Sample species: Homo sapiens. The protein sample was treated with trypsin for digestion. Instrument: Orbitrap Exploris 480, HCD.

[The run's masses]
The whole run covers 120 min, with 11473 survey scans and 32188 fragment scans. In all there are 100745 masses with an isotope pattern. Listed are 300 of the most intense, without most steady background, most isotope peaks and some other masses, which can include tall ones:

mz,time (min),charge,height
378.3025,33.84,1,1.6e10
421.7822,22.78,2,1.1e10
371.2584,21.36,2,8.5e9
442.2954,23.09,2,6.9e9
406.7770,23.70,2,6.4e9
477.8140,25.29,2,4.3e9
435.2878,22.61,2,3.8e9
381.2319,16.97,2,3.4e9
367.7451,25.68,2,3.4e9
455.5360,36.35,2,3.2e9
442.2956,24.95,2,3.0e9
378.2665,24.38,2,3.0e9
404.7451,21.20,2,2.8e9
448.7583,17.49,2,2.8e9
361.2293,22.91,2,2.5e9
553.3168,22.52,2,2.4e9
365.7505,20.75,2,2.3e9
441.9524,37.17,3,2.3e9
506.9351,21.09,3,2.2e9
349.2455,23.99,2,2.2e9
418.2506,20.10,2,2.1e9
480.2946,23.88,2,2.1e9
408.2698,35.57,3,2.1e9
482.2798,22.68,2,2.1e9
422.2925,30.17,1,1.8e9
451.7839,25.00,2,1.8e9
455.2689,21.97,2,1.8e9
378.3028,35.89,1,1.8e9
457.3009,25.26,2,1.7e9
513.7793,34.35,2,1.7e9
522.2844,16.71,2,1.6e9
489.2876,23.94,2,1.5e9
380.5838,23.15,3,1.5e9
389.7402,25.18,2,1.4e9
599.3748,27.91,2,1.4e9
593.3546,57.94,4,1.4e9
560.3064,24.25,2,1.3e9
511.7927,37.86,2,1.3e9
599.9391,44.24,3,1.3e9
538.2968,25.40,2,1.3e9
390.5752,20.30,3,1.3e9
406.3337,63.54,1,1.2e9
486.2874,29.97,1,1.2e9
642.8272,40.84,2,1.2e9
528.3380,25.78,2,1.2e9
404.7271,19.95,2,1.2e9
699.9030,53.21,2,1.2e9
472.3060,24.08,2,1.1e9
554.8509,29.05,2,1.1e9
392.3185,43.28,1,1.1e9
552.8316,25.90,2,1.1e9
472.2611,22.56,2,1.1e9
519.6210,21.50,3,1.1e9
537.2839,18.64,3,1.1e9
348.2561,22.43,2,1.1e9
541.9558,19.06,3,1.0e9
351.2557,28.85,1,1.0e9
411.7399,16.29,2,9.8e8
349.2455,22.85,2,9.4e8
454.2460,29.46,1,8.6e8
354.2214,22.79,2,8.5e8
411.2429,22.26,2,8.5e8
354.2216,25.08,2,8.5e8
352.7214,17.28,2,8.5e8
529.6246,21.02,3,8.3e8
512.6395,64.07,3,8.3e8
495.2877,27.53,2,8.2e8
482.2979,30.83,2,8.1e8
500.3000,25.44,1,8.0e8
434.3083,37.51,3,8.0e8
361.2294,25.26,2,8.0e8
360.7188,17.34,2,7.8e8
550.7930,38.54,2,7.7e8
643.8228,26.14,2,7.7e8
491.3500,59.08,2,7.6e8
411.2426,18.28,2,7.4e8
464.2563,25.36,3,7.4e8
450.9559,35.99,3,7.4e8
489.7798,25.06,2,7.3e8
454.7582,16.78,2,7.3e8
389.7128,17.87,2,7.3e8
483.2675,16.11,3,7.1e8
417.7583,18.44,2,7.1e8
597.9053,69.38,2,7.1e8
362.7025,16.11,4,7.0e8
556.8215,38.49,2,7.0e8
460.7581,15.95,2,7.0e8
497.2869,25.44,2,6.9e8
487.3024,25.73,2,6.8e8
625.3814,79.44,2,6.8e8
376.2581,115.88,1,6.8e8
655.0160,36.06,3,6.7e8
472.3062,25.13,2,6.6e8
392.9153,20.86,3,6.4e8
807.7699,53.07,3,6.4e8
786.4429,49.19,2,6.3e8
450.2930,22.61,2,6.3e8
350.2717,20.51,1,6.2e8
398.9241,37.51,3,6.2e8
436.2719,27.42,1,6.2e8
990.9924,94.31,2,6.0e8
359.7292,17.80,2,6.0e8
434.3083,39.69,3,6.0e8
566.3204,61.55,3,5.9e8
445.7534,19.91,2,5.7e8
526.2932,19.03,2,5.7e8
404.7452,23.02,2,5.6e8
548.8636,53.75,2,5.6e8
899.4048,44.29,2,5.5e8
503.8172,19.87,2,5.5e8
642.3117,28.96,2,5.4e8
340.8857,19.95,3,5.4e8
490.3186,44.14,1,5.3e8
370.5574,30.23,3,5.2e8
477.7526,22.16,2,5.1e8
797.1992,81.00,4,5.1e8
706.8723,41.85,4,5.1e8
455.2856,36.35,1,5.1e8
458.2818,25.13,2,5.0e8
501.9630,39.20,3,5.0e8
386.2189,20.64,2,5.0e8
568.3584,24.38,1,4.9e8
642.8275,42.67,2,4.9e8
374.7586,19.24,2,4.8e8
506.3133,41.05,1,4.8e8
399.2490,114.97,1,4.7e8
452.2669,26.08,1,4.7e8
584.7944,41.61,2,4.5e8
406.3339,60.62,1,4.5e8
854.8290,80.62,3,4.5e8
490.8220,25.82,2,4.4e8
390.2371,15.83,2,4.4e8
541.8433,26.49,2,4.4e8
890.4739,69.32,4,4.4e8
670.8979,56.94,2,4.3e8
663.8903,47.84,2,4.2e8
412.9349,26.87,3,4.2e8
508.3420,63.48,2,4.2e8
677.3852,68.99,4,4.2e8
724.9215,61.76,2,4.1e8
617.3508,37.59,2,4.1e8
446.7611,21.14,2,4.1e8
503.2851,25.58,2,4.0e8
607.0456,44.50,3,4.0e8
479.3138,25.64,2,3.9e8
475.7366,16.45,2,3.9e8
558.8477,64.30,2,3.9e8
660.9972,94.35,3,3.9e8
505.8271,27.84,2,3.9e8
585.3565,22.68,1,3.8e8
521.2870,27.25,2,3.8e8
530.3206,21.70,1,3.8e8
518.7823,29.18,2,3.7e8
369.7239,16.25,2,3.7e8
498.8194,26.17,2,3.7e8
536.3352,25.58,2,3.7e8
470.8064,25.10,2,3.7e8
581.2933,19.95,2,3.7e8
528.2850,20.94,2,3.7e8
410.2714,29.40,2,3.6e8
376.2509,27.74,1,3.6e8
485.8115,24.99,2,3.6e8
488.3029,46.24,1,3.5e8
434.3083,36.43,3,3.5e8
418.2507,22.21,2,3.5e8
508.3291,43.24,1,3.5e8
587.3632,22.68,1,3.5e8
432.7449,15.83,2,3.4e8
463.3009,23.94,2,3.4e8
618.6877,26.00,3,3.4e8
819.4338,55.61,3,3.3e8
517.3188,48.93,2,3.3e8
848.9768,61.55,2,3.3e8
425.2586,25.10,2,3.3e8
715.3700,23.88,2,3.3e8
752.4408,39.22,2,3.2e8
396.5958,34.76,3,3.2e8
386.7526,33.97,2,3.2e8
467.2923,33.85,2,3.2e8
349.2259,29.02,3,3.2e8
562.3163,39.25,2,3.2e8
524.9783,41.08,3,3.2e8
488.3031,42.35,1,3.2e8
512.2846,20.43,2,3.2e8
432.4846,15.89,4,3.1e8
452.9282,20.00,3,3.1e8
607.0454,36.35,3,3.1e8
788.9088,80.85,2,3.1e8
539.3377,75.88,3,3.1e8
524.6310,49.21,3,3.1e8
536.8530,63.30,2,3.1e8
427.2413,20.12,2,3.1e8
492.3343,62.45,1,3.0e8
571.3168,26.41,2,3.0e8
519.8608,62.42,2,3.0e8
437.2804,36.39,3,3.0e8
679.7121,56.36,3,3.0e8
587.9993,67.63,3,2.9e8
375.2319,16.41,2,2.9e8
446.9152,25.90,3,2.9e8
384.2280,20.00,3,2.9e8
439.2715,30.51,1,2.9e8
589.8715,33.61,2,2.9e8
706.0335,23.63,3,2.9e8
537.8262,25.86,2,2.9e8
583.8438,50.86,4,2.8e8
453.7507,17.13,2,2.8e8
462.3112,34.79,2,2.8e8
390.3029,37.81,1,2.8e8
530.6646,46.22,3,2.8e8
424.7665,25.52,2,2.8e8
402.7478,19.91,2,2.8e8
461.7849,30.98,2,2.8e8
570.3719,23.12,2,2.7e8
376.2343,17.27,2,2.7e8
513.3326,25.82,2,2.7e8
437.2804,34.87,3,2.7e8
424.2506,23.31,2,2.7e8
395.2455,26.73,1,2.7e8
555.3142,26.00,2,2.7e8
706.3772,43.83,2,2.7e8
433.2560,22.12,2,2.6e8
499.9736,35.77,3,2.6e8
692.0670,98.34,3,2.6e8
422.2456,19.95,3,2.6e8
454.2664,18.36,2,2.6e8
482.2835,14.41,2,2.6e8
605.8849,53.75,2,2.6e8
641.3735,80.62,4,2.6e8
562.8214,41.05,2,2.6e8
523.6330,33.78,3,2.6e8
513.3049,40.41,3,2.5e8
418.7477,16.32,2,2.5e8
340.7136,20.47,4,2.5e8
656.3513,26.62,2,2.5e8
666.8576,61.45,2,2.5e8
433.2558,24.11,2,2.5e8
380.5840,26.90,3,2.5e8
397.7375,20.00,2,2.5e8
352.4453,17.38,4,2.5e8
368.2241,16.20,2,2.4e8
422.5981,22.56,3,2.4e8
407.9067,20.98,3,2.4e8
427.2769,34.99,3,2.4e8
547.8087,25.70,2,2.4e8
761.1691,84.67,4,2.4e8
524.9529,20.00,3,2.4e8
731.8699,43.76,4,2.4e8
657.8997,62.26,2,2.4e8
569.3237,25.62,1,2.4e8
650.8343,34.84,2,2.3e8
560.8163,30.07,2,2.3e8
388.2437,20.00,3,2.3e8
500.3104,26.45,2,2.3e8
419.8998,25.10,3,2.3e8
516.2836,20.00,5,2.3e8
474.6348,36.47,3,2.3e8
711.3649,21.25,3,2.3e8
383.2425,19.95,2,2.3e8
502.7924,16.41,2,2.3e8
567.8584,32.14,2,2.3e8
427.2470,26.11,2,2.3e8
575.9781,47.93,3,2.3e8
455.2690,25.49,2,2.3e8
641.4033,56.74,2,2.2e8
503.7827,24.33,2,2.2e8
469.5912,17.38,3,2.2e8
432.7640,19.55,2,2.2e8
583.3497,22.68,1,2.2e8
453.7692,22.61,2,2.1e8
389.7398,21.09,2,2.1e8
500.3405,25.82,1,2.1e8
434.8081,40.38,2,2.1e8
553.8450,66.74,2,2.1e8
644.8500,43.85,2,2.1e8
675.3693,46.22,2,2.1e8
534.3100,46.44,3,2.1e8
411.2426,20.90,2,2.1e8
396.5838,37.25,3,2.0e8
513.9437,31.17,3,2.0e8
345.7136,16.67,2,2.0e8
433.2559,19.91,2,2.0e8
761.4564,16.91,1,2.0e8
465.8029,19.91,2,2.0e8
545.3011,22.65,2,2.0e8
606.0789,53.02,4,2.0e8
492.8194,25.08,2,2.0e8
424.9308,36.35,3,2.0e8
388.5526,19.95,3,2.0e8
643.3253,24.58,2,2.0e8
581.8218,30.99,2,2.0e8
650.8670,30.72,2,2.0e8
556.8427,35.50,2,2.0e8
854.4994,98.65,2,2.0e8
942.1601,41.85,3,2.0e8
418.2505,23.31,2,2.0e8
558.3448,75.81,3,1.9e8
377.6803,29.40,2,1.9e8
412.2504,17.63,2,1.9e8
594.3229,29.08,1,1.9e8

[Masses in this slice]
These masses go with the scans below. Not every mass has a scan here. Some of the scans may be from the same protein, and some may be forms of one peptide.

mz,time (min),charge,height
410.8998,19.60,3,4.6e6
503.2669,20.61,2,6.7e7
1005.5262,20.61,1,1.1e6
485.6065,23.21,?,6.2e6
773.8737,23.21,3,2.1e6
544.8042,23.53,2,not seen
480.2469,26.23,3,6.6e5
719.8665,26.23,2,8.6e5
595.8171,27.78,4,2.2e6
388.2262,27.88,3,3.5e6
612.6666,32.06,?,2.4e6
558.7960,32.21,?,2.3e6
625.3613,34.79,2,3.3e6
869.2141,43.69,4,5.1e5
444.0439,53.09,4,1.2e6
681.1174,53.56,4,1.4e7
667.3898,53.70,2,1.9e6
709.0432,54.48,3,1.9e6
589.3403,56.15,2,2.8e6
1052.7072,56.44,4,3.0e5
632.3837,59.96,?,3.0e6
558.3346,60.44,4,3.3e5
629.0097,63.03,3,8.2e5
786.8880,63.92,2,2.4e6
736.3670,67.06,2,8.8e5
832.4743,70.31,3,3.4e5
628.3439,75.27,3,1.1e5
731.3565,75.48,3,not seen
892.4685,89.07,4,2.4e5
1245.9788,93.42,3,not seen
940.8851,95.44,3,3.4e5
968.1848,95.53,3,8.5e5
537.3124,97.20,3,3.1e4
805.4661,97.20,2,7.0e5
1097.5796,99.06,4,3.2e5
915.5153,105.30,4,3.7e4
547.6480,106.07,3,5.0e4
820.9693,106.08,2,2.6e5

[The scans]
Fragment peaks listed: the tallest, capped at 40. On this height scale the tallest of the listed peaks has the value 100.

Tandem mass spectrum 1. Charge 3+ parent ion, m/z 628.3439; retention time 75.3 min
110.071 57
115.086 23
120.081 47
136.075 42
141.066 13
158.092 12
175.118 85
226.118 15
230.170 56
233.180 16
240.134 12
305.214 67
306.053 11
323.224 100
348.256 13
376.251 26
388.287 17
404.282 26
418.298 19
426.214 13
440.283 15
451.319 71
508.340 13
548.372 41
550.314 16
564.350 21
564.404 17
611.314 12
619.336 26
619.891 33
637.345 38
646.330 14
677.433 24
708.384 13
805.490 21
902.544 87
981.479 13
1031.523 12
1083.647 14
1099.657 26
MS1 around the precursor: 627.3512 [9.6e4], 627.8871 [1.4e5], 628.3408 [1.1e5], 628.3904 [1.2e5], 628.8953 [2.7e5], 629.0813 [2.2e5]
Proposed sequence: (+304.21)-ASSSAGTDPQLLLYR [very high, 99%]
Protein: Chondroitin sulfate proteoglycan 4 (CSPG4, Q6UVK1)
Assigned peaks:
902.544,y7
175.118,y1
305.214,intact tag
136.075,immonium Y
637.345,b4
619.336,b4-H2O
376.251,b1
677.433,y5
564.350,y4
805.490,y6
550.314,b3
981.479,b8
348.256,a1
708.384,b5
158.092,y1-NH3

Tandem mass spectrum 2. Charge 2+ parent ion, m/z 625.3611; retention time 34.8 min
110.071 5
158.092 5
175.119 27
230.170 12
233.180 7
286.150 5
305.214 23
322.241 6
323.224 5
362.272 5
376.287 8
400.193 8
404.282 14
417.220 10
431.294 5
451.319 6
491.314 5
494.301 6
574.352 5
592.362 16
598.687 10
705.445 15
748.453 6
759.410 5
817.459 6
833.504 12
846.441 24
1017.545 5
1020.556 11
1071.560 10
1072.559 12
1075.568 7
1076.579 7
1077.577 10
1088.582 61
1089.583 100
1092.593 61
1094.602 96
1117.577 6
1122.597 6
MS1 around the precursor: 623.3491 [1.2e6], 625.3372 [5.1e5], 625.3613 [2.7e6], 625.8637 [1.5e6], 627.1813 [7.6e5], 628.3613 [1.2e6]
Proposed sequence: (+304.21)-VSTLQNQR [very high, 99%]
Protein: Integrin alpha-M (ITGAM, P11215)
Assigned peaks:
175.119,y1
846.441,y7
305.214,intact tag
592.362,b3
705.445,b4
404.282,b1
833.504,b5
417.220,y3
400.193,y3-NH3
376.287,a1
158.092,y1-NH3
759.410,y6
574.352,b3-H2O
286.150,y2-NH3
491.314,b2

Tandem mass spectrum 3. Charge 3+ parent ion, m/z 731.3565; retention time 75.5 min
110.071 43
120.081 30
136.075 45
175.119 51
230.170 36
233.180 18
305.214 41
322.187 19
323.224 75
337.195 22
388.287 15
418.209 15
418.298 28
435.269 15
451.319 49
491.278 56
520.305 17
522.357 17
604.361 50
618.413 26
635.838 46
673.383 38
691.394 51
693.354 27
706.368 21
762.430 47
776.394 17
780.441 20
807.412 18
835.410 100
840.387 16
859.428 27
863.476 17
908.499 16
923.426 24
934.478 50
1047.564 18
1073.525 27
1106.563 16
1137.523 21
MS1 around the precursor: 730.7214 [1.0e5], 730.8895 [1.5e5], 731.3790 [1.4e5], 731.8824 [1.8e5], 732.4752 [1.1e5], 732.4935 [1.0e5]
Proposed sequence: (+304.21)-GEISATQDVM(+15.99)M(+15.99)EEIFR [very high, 99%]
Protein: Bleomycin hydrolase (BLMH, Q13867)
Assigned peaks:
491.278,b2
175.119,y1
691.394,b4
604.361,b3
762.430,b5
305.214,intact tag
673.383,b4-H2O
120.081,immonium F
693.354,y5
923.426,y7-CH4SO
1137.523,y9-CH4SO
322.187,y2
863.476,b6
776.394,y6-CH4SO
1106.563,b8
840.387,y6
435.269,y3

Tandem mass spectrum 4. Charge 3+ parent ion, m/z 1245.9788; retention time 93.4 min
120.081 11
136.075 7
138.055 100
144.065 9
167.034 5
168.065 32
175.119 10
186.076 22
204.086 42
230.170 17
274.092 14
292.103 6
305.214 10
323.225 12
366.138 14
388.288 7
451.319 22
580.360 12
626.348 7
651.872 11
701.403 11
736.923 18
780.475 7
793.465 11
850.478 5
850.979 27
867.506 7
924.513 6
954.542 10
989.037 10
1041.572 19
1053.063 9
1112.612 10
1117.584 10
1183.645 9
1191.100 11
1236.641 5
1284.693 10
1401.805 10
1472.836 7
Proposed sequence: (+304.21)-EK(+304.21)LC(+57.02)YVALDFEQEM(+15.99)ATAASSSSLEK(+304.21) [very high, 99%]
Protein: Actin, cytoplasmic 1 (ACTB, P60709) (or a close relative)
Assigned peaks:
850.979,b9++
451.319,y1
1041.572,y7
736.923,b7++
580.360,y2
701.403,b6++
1191.100,b14++
120.081,immonium F
651.872,b5++
793.465,b8++
954.542,y6
1112.612,y8
989.037,b11++
305.214,intact tag
1117.584,b13++
1401.805,b6
1284.693,y10
1053.063,b12++
1183.645,y9
1472.836,b7
867.506,y5
136.075,immonium Y
780.475,y4
924.513,b10++
850.478,y5-NH3

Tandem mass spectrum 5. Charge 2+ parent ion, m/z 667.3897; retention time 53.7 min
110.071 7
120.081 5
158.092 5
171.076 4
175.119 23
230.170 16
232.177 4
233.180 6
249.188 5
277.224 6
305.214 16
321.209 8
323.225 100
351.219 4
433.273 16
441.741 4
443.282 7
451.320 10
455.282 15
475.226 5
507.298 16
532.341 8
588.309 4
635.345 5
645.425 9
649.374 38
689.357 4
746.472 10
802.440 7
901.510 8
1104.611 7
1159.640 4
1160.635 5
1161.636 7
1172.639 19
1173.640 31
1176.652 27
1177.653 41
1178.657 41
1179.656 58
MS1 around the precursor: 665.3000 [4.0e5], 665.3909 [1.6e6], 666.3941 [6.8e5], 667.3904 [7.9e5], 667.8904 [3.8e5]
Proposed sequence: (+304.21)-QVITIGNER [very high, 99%]
Protein: Actin, cytoplasmic 1 (ACTB, P60709) (or a close relative)
Assigned peaks:
175.119,y1
305.214,intact tag
433.273,b1
746.472,b4
645.425,b3
532.341,b2
901.510,y8
802.440,y7
475.226,y4
158.092,y1-NH3
588.309,y5
689.357,y6

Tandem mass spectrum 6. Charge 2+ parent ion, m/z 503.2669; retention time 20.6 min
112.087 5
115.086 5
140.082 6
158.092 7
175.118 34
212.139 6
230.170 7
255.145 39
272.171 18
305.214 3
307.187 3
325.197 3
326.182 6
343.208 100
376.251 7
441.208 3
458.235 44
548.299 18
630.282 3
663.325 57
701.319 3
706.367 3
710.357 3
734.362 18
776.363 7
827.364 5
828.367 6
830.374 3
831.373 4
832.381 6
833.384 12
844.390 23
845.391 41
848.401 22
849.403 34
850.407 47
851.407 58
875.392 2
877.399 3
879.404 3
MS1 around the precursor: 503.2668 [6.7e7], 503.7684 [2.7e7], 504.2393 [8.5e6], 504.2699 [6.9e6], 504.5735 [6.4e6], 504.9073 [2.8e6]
Proposed sequence: (+304.21)-AGDDAPR [very high, 99%]
Protein: Actin, cytoplasmic 1 (ACTB, P60709) (or a close relative)
Assigned peaks:
343.208,y3
663.325,b4
458.235,y4
255.145,y2-NH3
175.118,y1
272.171,y2
734.362,b5
548.299,b3
158.092,y1-NH3
376.251,b1
326.182,y3-NH3
112.087,immonium R-NH3
706.367,a5
305.214,intact tag
325.197,y3-H2O
630.282,y6
441.208,y4-NH3

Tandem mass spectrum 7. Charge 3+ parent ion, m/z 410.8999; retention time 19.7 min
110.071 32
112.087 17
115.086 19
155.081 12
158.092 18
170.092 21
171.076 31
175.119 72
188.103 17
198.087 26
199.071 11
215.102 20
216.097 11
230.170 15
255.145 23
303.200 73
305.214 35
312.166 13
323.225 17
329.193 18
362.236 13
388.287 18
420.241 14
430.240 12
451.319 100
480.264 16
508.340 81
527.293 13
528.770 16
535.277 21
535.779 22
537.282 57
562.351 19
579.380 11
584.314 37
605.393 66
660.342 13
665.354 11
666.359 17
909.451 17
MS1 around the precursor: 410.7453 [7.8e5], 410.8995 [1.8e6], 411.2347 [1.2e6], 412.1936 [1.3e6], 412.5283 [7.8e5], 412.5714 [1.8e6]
Proposed sequence: (+304.21)-GERGPTGPR [very high, 99%]
Protein: Collagen alpha-2(XI) chain (COL11A2, P13942)
Assigned peaks:
175.119,y1
584.314,y6
305.214,intact tag
255.145,y2-NH3
329.193,y3
158.092,y1-NH3
112.087,immonium R-NH3
480.264,b7++
362.236,b1
527.293,y5
312.166,y3-NH3
430.240,y4

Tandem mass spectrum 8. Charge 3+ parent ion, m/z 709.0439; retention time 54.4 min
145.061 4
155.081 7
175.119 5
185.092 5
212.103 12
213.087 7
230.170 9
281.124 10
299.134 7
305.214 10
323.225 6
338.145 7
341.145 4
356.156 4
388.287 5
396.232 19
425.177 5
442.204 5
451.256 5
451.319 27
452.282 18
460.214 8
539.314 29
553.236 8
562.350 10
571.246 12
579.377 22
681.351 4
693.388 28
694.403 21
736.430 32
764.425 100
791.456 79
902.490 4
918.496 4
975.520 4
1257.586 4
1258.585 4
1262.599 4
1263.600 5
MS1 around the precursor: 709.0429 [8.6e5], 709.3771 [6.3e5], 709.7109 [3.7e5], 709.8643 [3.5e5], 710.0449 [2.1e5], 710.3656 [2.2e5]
Proposed sequence: (+304.21)-FSPGAPGGSGSQPN(+0.98)QK(+304.21) [very high, 99%]
Protein: Zyxin (ZYX, Q15942)
Assigned peaks:
764.425,b5
791.456,y4
736.430,a5
539.314,b2
693.388,b4
451.319,y1
579.377,y2
694.403,y3
396.232,y4++
452.282,b1
212.103,int. PGG
562.350,y2-NH3
305.214,intact tag
299.134,int. PGGS
213.087,int. PN(+0.98)
155.081,int. PG
185.092,int. SP
341.145,int. QPN(+0.98)
356.156,int. PGGSG
975.520,b8
902.490,y5-NH3
681.351,y11++
145.061,int. GS
918.496,b7

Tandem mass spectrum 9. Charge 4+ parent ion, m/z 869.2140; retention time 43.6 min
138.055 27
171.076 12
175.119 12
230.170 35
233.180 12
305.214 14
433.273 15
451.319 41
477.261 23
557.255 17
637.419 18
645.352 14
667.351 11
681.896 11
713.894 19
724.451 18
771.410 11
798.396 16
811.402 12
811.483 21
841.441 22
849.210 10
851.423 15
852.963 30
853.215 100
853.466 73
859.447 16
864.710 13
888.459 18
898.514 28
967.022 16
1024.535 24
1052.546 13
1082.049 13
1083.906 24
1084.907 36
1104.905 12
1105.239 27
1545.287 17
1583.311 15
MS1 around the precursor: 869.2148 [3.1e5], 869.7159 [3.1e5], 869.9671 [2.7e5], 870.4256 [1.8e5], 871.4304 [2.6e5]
Proposed sequence: (+304.21)-QAVEM(+15.99)K(+304.21)N(+0.98)DK(+304.21)SEEEQSSSSVK(+304.21) [high, 85%] or something else [very low, 15%]
Protein: Heterogeneous nuclear ribonucleoproteins C1/C2 (HNRNPC, P07910)
Assigned peaks:
853.215,prec-CH4SO++++
853.466,prec-CH4SO++++ isotope
451.319,y1
898.514,y6
1024.535,y13++
811.483,y5
713.894,b7++
637.419,y3
888.459,b15+++
724.451,y4
967.022,y12++
859.447,b14+++
433.273,b1
305.214,intact tag
1082.049,y14++
864.710,prec-H2O++++
771.410,b8++

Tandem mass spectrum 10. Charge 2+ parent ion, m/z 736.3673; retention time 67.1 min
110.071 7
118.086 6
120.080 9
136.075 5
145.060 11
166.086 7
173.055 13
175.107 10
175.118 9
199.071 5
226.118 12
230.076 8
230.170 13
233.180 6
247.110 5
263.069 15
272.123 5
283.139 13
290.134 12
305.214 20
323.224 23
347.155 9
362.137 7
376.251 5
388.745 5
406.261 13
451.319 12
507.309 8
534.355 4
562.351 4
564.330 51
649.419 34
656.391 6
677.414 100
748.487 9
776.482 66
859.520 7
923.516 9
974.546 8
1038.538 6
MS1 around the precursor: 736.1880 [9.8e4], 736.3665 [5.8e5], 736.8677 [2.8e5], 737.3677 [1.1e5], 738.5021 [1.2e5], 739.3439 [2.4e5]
Proposed sequence: (+304.21)-TTGIVM(+15.99)DSGDGV [very high, 99%]
Protein: Actin, cytoplasmic 1 (ACTB, P60709) (or a close relative)
Assigned peaks:
677.414,b4
776.482,b5
564.330,b3
649.419,a4
305.214,intact tag
263.069,int. M(+15.99)D
173.055,int. GD
406.261,b1
290.134,y3
145.060,int. SG
175.107,y2
748.487,a5
347.155,y4
923.516,b6
230.076,int. GDG
507.309,b2
974.546,b7-CH4SO
859.520,b6-CH4SO
362.137,int. VM(+15.99)D
118.086,y1
1038.538,b7
247.110,int. VM(+15.99)
272.123,y3-H2O

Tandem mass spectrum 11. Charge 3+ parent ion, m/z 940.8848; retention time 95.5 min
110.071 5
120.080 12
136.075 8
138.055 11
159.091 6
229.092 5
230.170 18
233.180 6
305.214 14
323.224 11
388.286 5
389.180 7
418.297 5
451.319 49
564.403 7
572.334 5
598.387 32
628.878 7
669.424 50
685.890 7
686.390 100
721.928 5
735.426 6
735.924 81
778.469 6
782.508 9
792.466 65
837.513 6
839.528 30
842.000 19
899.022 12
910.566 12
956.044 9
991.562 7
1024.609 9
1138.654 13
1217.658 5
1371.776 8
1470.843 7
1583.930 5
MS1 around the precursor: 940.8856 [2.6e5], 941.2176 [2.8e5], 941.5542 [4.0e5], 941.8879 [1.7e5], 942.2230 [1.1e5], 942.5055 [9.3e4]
Proposed sequence: (+304.21)-K(+304.21)EYGGLDVLVNNAGIAFK(+304.21) [very high, 99%]
Protein: Carbonyl reductase [NADPH] 1 (CBR1, P16152)
Assigned peaks:
686.390,b7++
735.924,b8++
792.466,b9++
669.424,y3
451.319,y1
598.387,y2
839.528,y5
842.000,b10++
305.214,intact tag
1138.654,y8
120.080,immonium F
910.566,y6
899.022,b11++
782.508,y4
1024.609,y7
956.044,b12++
136.075,immonium Y
1371.776,b7
991.562,b13++
628.878,b6++
1470.843,b8
1583.930,b9
572.334,b5++
229.092,int. NN

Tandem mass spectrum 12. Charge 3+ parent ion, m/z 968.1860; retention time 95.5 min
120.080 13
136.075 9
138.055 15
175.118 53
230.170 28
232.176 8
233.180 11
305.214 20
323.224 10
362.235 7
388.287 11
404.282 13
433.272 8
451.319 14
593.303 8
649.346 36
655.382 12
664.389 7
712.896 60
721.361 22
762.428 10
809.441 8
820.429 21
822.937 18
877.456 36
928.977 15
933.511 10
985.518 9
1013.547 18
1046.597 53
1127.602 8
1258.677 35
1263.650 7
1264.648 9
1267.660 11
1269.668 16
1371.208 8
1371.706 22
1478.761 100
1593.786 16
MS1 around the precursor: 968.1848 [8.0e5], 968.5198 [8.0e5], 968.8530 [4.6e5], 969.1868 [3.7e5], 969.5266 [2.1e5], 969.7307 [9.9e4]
Proposed sequence: (+304.21)-GATDIDK(+304.21)N(+0.98)GYPDLIVGAFGVDR [very high, 99%]
Protein: Integrin alpha-V (ITGAV, P06756)
Assigned peaks:
1478.761,y14
712.896,b8++
175.118,y1
1046.597,y10
877.456,b6
649.346,b4
1258.677,y12
721.361,y7
820.429,y8
305.214,intact tag
1013.547,y16++
822.937,b10++
1593.786,y15
928.977,b12++
120.080,immonium F
655.382,b7++
933.511,y9
762.428,b5
985.518,b13++
136.075,immonium Y
593.303,y5
1127.602,y18++
433.272,b2
362.235,b1

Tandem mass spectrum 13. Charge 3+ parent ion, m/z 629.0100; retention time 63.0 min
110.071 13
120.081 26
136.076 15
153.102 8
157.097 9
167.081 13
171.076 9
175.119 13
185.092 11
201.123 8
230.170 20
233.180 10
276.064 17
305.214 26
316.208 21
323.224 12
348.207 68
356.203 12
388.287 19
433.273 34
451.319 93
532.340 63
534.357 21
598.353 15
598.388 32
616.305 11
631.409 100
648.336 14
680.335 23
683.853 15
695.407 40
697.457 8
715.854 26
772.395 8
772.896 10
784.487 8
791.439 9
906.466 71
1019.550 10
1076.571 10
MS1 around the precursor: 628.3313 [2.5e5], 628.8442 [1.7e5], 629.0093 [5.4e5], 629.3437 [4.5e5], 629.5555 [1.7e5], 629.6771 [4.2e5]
Proposed sequence: (+304.21)-QVVC(+57.02)DLGNPM(+15.99)K(+304.21) [very high, 99%]
Protein: Integrin alpha-V (ITGAV, P06756)
Assigned peaks:
631.409,b3
451.319,y1
906.466,b5
348.207,y3++
532.340,b2
695.407,y3
433.273,b1
305.214,intact tag
316.208,y3-CH4SO++
534.357,y2-CH4SO
276.064,int. C(+57.02)D
598.353,y2
1076.571,b7
1019.550,b6
791.439,b4

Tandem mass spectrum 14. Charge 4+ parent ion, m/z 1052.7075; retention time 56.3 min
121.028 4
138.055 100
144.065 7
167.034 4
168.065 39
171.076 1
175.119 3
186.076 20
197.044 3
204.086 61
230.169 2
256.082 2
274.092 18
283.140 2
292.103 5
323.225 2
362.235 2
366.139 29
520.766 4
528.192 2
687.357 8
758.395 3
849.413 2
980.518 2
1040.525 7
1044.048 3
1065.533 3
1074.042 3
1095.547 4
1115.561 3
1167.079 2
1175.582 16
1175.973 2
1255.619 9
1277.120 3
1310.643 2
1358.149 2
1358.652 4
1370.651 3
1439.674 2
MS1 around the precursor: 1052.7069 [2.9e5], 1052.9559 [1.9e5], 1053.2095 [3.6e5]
Proposed sequence: (+304.21)-NATSVDSGAPGGAAPGGPGFR with an N-glycan of about 2061 Da, composition not settled [high, 90%]
Protein: Isoform 2 of Latent-transforming growth factor beta-binding protein 4 (LTBP4, Q8N2S1-2)
Assigned peaks:
138.055,HexNAc fragment
204.086,HexNAc
168.065,HexNAc-2H2O
366.139,HexHexNAc
186.076,HexNAc-H2O
1175.582,Y1++
1255.619,y15
687.357,y7
144.065,HexNAc fragment
1040.525,y12
520.766,y12++
1358.652,Y3++ isotope
1074.042,Y0++
1277.120,Y2++
1370.651,y16
175.119,y1
758.395,y8
1358.149,Y3++
283.140,int. GAPG
528.192,Hex2HexNAc

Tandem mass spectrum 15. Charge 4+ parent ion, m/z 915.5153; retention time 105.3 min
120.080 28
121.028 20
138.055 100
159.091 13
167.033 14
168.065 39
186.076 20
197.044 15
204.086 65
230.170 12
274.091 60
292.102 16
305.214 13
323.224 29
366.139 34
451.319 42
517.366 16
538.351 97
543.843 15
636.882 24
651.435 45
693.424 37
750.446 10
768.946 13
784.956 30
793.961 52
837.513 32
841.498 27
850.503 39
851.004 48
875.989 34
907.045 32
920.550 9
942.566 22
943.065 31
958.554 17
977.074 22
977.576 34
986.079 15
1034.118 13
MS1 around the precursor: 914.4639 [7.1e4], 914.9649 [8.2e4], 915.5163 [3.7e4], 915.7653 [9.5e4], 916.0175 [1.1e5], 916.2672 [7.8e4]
Proposed sequence: (+304.21)-K(+304.21)YSVWIGGSILASLSTFQQM(+15.99)WISK(+304.21) [very high, 99%]
Protein: Actin, cytoplasmic 1 (ACTB, P60709) (or a close relative)
Assigned peaks:
538.351,y2
793.961,b9++
851.004,b10++ isotope
651.435,y3
451.319,y1
850.503,b10++
693.424,b6++
977.576,b13-H2O++ isotope
837.513,y4
907.045,b11++
943.065,b12++ isotope
784.956,b9-H2O++
120.080,immonium F
841.498,b10-H2O++
636.882,b5++
977.074,b13-H2O++
942.566,b12++
986.079,b13++
543.843,b4++
159.091,immonium W
305.214,intact tag
750.446,b8++
920.550,y5-CH4SO

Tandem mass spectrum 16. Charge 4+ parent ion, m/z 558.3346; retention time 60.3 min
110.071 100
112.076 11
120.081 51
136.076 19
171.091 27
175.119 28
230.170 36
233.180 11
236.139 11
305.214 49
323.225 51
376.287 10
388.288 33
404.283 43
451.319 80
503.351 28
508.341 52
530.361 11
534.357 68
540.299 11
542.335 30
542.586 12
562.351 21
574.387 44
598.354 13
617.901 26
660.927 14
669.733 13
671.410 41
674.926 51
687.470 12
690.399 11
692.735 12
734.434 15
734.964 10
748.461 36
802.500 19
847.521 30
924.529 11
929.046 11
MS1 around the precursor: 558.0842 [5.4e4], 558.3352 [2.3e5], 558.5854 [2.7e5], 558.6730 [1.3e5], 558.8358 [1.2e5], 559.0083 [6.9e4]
Proposed sequence: (+304.21)-VVALDK(+304.21)NFHM(+15.99)K(+304.21) [very high, 99%]
Protein: Zyxin (ZYX, Q15942)
Assigned peaks:
110.071,immonium H
451.319,y1
534.357,y2-CH4SO
674.926,b7++
120.081,immonium F
305.214,intact tag
574.387,b3
404.283,b1
671.410,y3-CH4SO
748.461,b8++
542.335,prec-CH4SO++++
503.351,b2
617.901,b6++
802.500,b5
598.354,y2
542.586,prec-CH4SO++++ isotope
687.470,b4
376.287,a1

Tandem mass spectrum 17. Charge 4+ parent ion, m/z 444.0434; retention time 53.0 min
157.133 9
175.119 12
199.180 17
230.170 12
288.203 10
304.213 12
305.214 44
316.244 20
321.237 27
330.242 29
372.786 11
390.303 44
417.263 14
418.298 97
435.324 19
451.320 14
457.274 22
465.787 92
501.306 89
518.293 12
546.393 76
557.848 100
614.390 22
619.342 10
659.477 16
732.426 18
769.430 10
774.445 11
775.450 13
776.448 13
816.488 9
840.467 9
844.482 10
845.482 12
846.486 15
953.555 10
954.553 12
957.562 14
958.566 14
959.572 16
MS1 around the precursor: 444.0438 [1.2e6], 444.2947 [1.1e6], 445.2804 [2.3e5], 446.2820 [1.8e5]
Proposed sequence: IK(+304.21)IIAPPERK(+304.21) [very high, 99%]
Protein: Actin, cytoplasmic 1 (ACTB, P60709) (or a close relative)
Assigned peaks:
557.848,y7++
465.787,y5++
501.306,y6++
546.393,b2
305.214,intact tag
330.242,b3++
321.237,b3-H2O++
457.274,y5-NH3++
614.390,y8++
659.477,b3
451.320,y1
417.263,y4++
304.213,y2++
816.488,y4-NH3

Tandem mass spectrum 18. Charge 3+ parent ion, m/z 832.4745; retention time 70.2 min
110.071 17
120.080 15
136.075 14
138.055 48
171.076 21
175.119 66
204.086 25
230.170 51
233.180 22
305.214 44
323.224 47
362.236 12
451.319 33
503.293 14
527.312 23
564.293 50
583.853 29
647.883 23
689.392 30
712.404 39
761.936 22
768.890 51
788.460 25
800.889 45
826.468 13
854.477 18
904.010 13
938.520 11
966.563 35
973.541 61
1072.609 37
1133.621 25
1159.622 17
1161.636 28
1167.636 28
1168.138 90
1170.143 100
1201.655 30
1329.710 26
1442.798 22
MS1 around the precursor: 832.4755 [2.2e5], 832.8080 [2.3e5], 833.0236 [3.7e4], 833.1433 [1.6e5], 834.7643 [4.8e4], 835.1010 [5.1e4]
Proposed sequence: (+304.21)-GSDGK(+304.21)LQEVGQVSVSLQR [very high, 99%]
Protein: Integrin alpha-V (ITGAV, P06756)
Assigned peaks:
175.119,y1
973.541,y9
564.293,b3
305.214,intact tag
712.404,b8++
1072.609,y10
966.563,y15++
1201.655,y11
689.392,y6
583.853,b6++
1329.710,y12
788.460,y7
647.883,b7++
527.312,b5++
761.936,b9++
1442.798,y13
854.477,b11++
503.293,y4
826.468,prec-H2O+++
904.010,b12++
362.236,b1
938.520,b13-H2O++

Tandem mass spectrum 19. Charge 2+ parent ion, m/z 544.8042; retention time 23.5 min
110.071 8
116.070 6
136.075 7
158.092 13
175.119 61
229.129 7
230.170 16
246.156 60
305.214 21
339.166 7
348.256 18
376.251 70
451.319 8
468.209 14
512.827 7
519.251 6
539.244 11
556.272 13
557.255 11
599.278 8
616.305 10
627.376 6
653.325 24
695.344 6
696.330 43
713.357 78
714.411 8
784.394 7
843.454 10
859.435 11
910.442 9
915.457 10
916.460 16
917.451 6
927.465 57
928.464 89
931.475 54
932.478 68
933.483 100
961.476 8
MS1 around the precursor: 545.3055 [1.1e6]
Proposed sequence: (+304.21)-APPGSEAR [very high, 99%]
Protein: Protein-S-isoprenylcysteine O-methyltransferase (ICMT, O60725)
Assigned peaks:
713.357,y7
376.251,b1
175.119,y1
246.156,y2
696.330,y7-NH3
305.214,intact tag
348.256,a1
468.209,int. PPGSE
158.092,y1-NH3
539.244,int. PPGSEA
843.454,b6
616.305,y6
599.278,y6-NH3
714.411,b5
229.129,y2-NH3
339.166,int. PPGS
695.344,y7-H2O
519.251,y5
627.376,b4

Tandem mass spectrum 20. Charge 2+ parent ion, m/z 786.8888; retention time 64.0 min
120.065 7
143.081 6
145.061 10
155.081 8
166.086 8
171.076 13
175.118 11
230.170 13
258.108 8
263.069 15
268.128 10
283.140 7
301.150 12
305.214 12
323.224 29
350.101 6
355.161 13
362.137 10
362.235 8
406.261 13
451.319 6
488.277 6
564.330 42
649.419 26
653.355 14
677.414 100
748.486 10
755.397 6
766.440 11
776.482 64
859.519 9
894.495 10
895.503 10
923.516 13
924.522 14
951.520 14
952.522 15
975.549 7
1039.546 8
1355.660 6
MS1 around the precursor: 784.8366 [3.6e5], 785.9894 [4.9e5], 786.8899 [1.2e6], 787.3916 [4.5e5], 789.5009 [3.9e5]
Relative to scan 10, the neutral mass is about 101.04 Da heavier. The peaks in common include scan 10's b1, b3, b4, b5 and b6.
Proposed sequence: (+304.21)-TTGIVM(+15.99)DSGDGVT [very high, 99%]
Protein: Actin, cytoplasmic 1 (ACTB, P60709) (or a close relative)
Assigned peaks:
677.414,b4
776.482,b5
564.330,b3
649.419,a4
924.522,b6 isotope
406.261,b1
923.516,b6
305.214,intact tag
748.486,a5
362.137,int. VM(+15.99)D
859.519,b6-CH4SO
120.065,y1
350.101,int. M(+15.99)DS

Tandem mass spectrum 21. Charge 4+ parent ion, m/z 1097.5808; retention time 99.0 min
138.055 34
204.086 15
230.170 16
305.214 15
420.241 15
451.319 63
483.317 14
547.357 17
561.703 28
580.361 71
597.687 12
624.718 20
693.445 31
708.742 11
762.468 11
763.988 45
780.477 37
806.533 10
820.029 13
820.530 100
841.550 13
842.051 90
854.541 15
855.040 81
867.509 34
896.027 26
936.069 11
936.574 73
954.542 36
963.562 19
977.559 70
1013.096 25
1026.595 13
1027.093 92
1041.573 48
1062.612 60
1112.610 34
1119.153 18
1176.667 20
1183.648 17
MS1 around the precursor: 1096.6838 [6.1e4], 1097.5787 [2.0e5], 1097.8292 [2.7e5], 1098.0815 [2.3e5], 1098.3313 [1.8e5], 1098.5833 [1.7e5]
Compared with scan 4, this peptide measures about 651.38 Da heavier. Shared peaks include scan 4's y1, y2, y4, y5, y6, y7, y8 and y9. Moved by the same mass, divided by the ion's charge: scan 4's b5++ to 977.559 (b8++ here), b6++ to 1027.093 (b9++ here), b7++ to 1062.612 (b10++ here), b8++ to 1119.153 (b11++ here), b9++ to 1176.667 (b12++ here).
Proposed sequence: (+304.21)-DIK(+304.21)EK(+304.21)LC(+47.98)YVALDFEQEM(+15.99)ATAASSSSLEK(+304.21) [high, 90%]
Protein: Actin, cytoplasmic 1 (ACTB, P60709) (or a close relative)
Assigned peaks:
820.530,b6++
1027.093,b9++
580.361,y2
977.559,b8++
451.319,y1
1062.612,b10++
1041.573,y7
763.988,b5++
780.477,y4
954.542,y6
1112.610,y8
867.509,y5
693.445,y3
896.027,b7++
1176.667,b12++
1119.153,b11++
1183.648,y9
547.357,b6+++
420.241,b1
305.214,intact tag
483.317,b3++
597.687,b7+++
762.468,y4-H2O
708.742,b10+++

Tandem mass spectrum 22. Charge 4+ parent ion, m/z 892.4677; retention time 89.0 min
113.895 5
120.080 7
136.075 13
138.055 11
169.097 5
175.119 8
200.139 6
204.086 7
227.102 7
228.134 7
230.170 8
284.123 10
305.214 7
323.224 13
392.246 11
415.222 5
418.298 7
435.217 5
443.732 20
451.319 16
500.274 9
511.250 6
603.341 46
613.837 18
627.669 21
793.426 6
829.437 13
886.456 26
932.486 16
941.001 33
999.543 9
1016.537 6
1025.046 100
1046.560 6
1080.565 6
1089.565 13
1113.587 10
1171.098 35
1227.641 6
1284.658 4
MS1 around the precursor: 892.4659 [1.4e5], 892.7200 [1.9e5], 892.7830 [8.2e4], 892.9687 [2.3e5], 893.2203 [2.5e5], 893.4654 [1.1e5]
Proposed sequence: (+304.21)-SPNPEGINIYEPAPPTGPTQRPLETLGNFR [high, 90%]
Protein: F-box only protein 50 (NCCRP1, Q6ZVX7)
Assigned peaks:
1025.046,y19++
603.341,b3
1171.098,y21++
941.001,y17++
886.456,b6
627.669,y17+++
932.486,y8-NH3
136.075,immonium Y
829.437,b5
1089.565,y20++
392.246,b1
1113.587,b8
284.123,int. PEG
999.543,b7
175.119,y1
120.080,immonium F
227.102,int. PE
305.214,intact tag
228.134,int. IN
1016.537,y19-NH3++
1080.565,y20-H2O++
511.250,int. PEGIN
200.139,int. IN-CO
793.426,y14++
1046.560,y9
1227.641,y22++
169.097,int. PA
1284.658,y23++

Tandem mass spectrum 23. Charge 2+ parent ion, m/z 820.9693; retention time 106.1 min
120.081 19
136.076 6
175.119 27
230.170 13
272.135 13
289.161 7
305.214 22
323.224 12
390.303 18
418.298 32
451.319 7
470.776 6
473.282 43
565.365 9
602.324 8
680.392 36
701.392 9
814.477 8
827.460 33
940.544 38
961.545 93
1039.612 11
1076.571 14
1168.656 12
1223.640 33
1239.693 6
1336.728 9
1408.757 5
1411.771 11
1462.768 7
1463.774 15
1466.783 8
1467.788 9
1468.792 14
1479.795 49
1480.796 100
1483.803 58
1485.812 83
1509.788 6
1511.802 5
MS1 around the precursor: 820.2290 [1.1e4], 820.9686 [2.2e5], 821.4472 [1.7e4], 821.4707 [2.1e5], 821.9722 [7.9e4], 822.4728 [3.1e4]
Proposed sequence: (+304.21)-LFDFLVEAINR [very high, 99%]
Protein: Unconventional myosin-If (MYO1F, O00160)
Assigned peaks:
961.545,y8
473.282,y4
940.544,b5
680.392,b3
1223.640,y10
827.460,b4
418.298,b1
175.119,y1
305.214,intact tag
120.081,immonium F
390.303,a1
1076.571,y9
272.135,y2-NH3
1168.656,b7
1039.612,b6
701.392,y6
565.365,b2
814.477,y7
602.324,y5
289.161,y2
1239.693,b8

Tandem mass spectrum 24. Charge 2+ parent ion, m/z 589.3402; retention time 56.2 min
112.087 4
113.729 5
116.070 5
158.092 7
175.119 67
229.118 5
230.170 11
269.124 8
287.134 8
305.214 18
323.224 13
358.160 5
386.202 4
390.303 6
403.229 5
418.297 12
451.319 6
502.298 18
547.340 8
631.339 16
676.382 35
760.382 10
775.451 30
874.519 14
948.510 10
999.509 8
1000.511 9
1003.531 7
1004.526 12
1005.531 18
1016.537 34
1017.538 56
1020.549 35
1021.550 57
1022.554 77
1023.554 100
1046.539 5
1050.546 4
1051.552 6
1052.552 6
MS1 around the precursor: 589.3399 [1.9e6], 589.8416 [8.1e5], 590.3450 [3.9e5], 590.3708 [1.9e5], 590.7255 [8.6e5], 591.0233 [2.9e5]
Proposed sequence: (+304.21)-IEEVVER [moderate, 70%] or (+304.21)-LEEVVER [very low, 25%]
The sequence fits with Ile and with Leu.
Protein: Aldehyde dehydrogenase X, mitochondrial (ALDH1B1, P30837) (or a close relative)
Assigned peaks (first sequence):
175.119,y1
676.382,b3
775.451,b4
305.214,intact tag
502.298,y4
631.339,y5
874.519,b5
418.297,b1
760.382,y6
287.134,y2-NH3
547.340,b2
158.092,y1-NH3
390.303,a1
358.160,int. EEV
403.229,y3
386.202,y3-NH3
112.087,immonium R-NH3

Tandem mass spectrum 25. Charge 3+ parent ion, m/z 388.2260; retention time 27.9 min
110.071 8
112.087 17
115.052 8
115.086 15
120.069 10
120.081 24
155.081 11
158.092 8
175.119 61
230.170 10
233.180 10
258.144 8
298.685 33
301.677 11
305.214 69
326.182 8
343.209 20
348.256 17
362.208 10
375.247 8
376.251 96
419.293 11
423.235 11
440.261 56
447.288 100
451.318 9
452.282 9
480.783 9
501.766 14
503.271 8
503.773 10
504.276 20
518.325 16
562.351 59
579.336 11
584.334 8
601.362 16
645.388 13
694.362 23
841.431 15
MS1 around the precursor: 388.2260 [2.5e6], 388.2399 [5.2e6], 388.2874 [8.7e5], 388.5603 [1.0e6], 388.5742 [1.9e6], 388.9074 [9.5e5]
Proposed sequence: (+304.21)-FDRPPAR [very high, 99%]
Protein: Serine/arginine-rich splicing factor 7 (SRSF7, Q16629)
Assigned peaks:
305.214,intact tag
175.119,y1
440.261,y4
298.685,y5++
120.081,immonium F
694.362,y6-NH3
343.209,y3
112.087,immonium R-NH3
579.336,y5-NH3
423.235,y4-NH3
362.208,b3++
452.282,b1
158.092,y1-NH3
326.182,y3-NH3

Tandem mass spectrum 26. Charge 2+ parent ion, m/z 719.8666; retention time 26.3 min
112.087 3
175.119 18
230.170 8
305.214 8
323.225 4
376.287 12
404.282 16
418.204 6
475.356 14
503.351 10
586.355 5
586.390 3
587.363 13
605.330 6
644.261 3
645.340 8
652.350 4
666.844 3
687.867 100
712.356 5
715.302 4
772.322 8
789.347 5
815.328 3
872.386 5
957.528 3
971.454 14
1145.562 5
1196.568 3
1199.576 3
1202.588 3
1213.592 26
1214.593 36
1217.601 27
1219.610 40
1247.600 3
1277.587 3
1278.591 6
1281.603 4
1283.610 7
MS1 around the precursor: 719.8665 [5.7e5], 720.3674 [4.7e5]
Proposed sequence: (+304.21)-VVM(+15.99)QNENER [very high, 99%]
Protein: Unconventional myosin-If (MYO1F, O00160)
Assigned peaks:
687.867,prec-CH4SO++
175.119,y1
404.282,b1
475.356,a2
971.454,y8-CH4SO
376.287,a1
503.351,b2
772.322,y6-NH3
305.214,intact tag
418.204,y3
872.386,y7-CH4SO
789.347,y6
957.528,b6-CH4SO
644.261,y5-NH3
586.390,b3-CH4SO
112.087,immonium R-NH3

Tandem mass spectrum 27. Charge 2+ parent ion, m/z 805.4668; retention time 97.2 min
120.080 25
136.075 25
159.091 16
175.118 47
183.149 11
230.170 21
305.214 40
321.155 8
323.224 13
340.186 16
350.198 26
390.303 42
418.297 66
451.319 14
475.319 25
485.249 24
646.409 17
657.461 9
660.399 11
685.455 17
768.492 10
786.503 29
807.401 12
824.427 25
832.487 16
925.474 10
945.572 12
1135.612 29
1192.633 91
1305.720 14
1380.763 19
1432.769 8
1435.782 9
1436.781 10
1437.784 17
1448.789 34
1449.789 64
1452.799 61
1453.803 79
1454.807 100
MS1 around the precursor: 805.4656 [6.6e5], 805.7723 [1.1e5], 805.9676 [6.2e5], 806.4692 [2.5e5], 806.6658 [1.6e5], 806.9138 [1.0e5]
Proposed sequence: (+304.21)-IGPITPLEFYR [very high, 99%]
Protein: Bleomycin hydrolase (BLMH, Q13867)
Assigned peaks:
1192.633,y10
418.297,b1
175.118,y1
390.303,a1
305.214,intact tag
1135.612,y9
786.503,b5
120.080,immonium F
824.427,y6
475.319,b2
136.075,immonium Y
485.249,y3
685.455,b4
340.186,int. PLE
807.401,y6-NH3
925.474,y7
768.492,b5-H2O
657.461,a4
321.155,y2-NH3

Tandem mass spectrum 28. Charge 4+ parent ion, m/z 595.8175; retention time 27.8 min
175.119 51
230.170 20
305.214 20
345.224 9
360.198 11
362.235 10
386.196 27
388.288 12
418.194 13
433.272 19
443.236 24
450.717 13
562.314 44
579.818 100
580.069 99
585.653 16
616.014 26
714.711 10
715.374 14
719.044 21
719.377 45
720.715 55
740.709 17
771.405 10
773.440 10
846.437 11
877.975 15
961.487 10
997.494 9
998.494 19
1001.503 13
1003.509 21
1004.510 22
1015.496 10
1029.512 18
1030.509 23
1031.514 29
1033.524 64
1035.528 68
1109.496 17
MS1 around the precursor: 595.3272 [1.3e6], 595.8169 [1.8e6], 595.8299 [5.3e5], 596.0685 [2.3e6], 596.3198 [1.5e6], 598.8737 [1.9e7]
Proposed sequence: (+304.21)-QEPVK(+304.21)PEEGRDM(+15.99)ANR [high, 90%]
Protein: Transforming protein RhoA (RHOA, P61586)
Assigned peaks:
579.818,prec-CH4SO++++
580.069,prec-CH4SO++++ isotope
175.119,y1
562.314,b2
386.196,y7-CH4SO++
443.236,y4-CH4SO
305.214,intact tag
433.272,b1
418.194,y7++
360.198,y3
773.440,b8++

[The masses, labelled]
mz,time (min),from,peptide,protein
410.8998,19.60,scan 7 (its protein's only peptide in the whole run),(+304.21)-GERGPTGPR,COL11A2 (rests on one peptide)
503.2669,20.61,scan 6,(+304.21)-AGDDAPR,ACTB (or a close relative)
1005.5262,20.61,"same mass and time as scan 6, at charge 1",(+304.21)-AGDDAPR,ACTB (or a close relative)
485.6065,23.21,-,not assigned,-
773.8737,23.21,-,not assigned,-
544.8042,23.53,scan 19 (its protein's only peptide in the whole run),(+304.21)-APPGSEAR,ICMT (rests on one peptide)
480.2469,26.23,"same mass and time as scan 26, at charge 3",(+304.21)-VVM(+15.99)QNENER,MYO1F
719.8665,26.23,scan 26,(+304.21)-VVM(+15.99)QNENER,MYO1F
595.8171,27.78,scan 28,(+304.21)-QEPVK(+304.21)PEEGRDM(+15.99)ANR,RHOA
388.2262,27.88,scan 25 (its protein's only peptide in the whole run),(+304.21)-FDRPPAR,SRSF7 (rests on one peptide)
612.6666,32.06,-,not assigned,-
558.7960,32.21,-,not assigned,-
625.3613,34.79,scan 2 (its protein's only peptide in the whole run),(+304.21)-VSTLQNQR,ITGAM (rests on one peptide)
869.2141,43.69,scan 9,(+304.21)-QAVEM(+15.99)K(+304.21)N(+0.98)DK(+304.21)SEEEQSSSSVK(+304.21),HNRNPC
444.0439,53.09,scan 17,IK(+304.21)IIAPPERK(+304.21),ACTB (or a close relative)
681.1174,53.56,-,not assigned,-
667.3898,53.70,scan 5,(+304.21)-QVITIGNER,ACTB (or a close relative)
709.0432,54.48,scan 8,(+304.21)-FSPGAPGGSGSQPN(+0.98)QK(+304.21),ZYX
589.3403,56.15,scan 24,(+304.21)-IEEVVER (I or L uncertain),ALDH1B1 (or a close relative)
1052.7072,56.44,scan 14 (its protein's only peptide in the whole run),(+304.21)-NATSVDSGAPGGAAPGGPGFR plus an N-glycan near 2061 Da; its composition is open,LTBP4 (rests on one peptide)
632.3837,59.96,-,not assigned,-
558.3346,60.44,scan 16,(+304.21)-VVALDK(+304.21)NFHM(+15.99)K(+304.21),ZYX
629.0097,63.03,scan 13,(+304.21)-QVVC(+57.02)DLGNPM(+15.99)K(+304.21),ITGAV
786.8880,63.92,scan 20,(+304.21)-TTGIVM(+15.99)DSGDGVT,ACTB (or a close relative)
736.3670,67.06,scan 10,(+304.21)-TTGIVM(+15.99)DSGDGV,ACTB (or a close relative)
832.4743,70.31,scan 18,(+304.21)-GSDGK(+304.21)LQEVGQVSVSLQR,ITGAV
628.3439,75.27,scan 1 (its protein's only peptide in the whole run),(+304.21)-ASSSAGTDPQLLLYR,CSPG4 (rests on one peptide)
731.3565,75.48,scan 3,(+304.21)-GEISATQDVM(+15.99)M(+15.99)EEIFR,BLMH
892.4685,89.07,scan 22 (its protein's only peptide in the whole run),(+304.21)-SPNPEGINIYEPAPPTGPTQRPLETLGNFR,NCCRP1 (rests on one peptide)
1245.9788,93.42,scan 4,(+304.21)-EK(+304.21)LC(+57.02)YVALDFEQEM(+15.99)ATAASSSSLEK(+304.21),ACTB (or a close relative)
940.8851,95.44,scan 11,(+304.21)-K(+304.21)EYGGLDVLVNNAGIAFK(+304.21),CBR1
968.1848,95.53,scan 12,(+304.21)-GATDIDK(+304.21)N(+0.98)GYPDLIVGAFGVDR,ITGAV
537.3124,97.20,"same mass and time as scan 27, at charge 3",(+304.21)-IGPITPLEFYR,BLMH
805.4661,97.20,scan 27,(+304.21)-IGPITPLEFYR,BLMH
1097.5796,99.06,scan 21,(+304.21)-DIK(+304.21)EK(+304.21)LC(+47.98)YVALDFEQEM(+15.99)ATAASSSSLEK(+304.21),ACTB (or a close relative)
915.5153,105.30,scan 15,(+304.21)-K(+304.21)YSVWIGGSILASLSTFQQM(+15.99)WISK(+304.21),ACTB (or a close relative)
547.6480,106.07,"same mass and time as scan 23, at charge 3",(+304.21)-LFDFLVEAINR,MYO1F
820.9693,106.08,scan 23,(+304.21)-LFDFLVEAINR,MYO1F

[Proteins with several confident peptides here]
- Scans 3 and 27: 2 peptides of Bleomycin hydrolase (BLMH, Q13867). These scans cover residues 203-218 and 245-255 of its 455 residues.
- Scans 4, 5, 6, 10, 15, 17, 20 and 21: 8 peptides of Actin, cytoplasmic 1 (ACTB, P60709). These scans cover residues 22-28, 148-160, 211-238, 246-254 and 327-359 of its 375 residues. Each could also come from a close relative.
- Scans 8 and 16: 2 peptides of Zyxin (ZYX, Q15942). These scans cover residues 280-295 and 523-533 of its 572 residues.
- Scans 12, 13 and 18: 3 peptides of Integrin alpha-V (ITGAV, P06756). These scans cover residues 334-351, 440-461 and 708-718 of its 1048 residues.
- Scans 23 and 26: 2 peptides of Unconventional myosin-If (MYO1F, O00160). These scans cover residues 197-205 and 361-371 of its 1098 residues.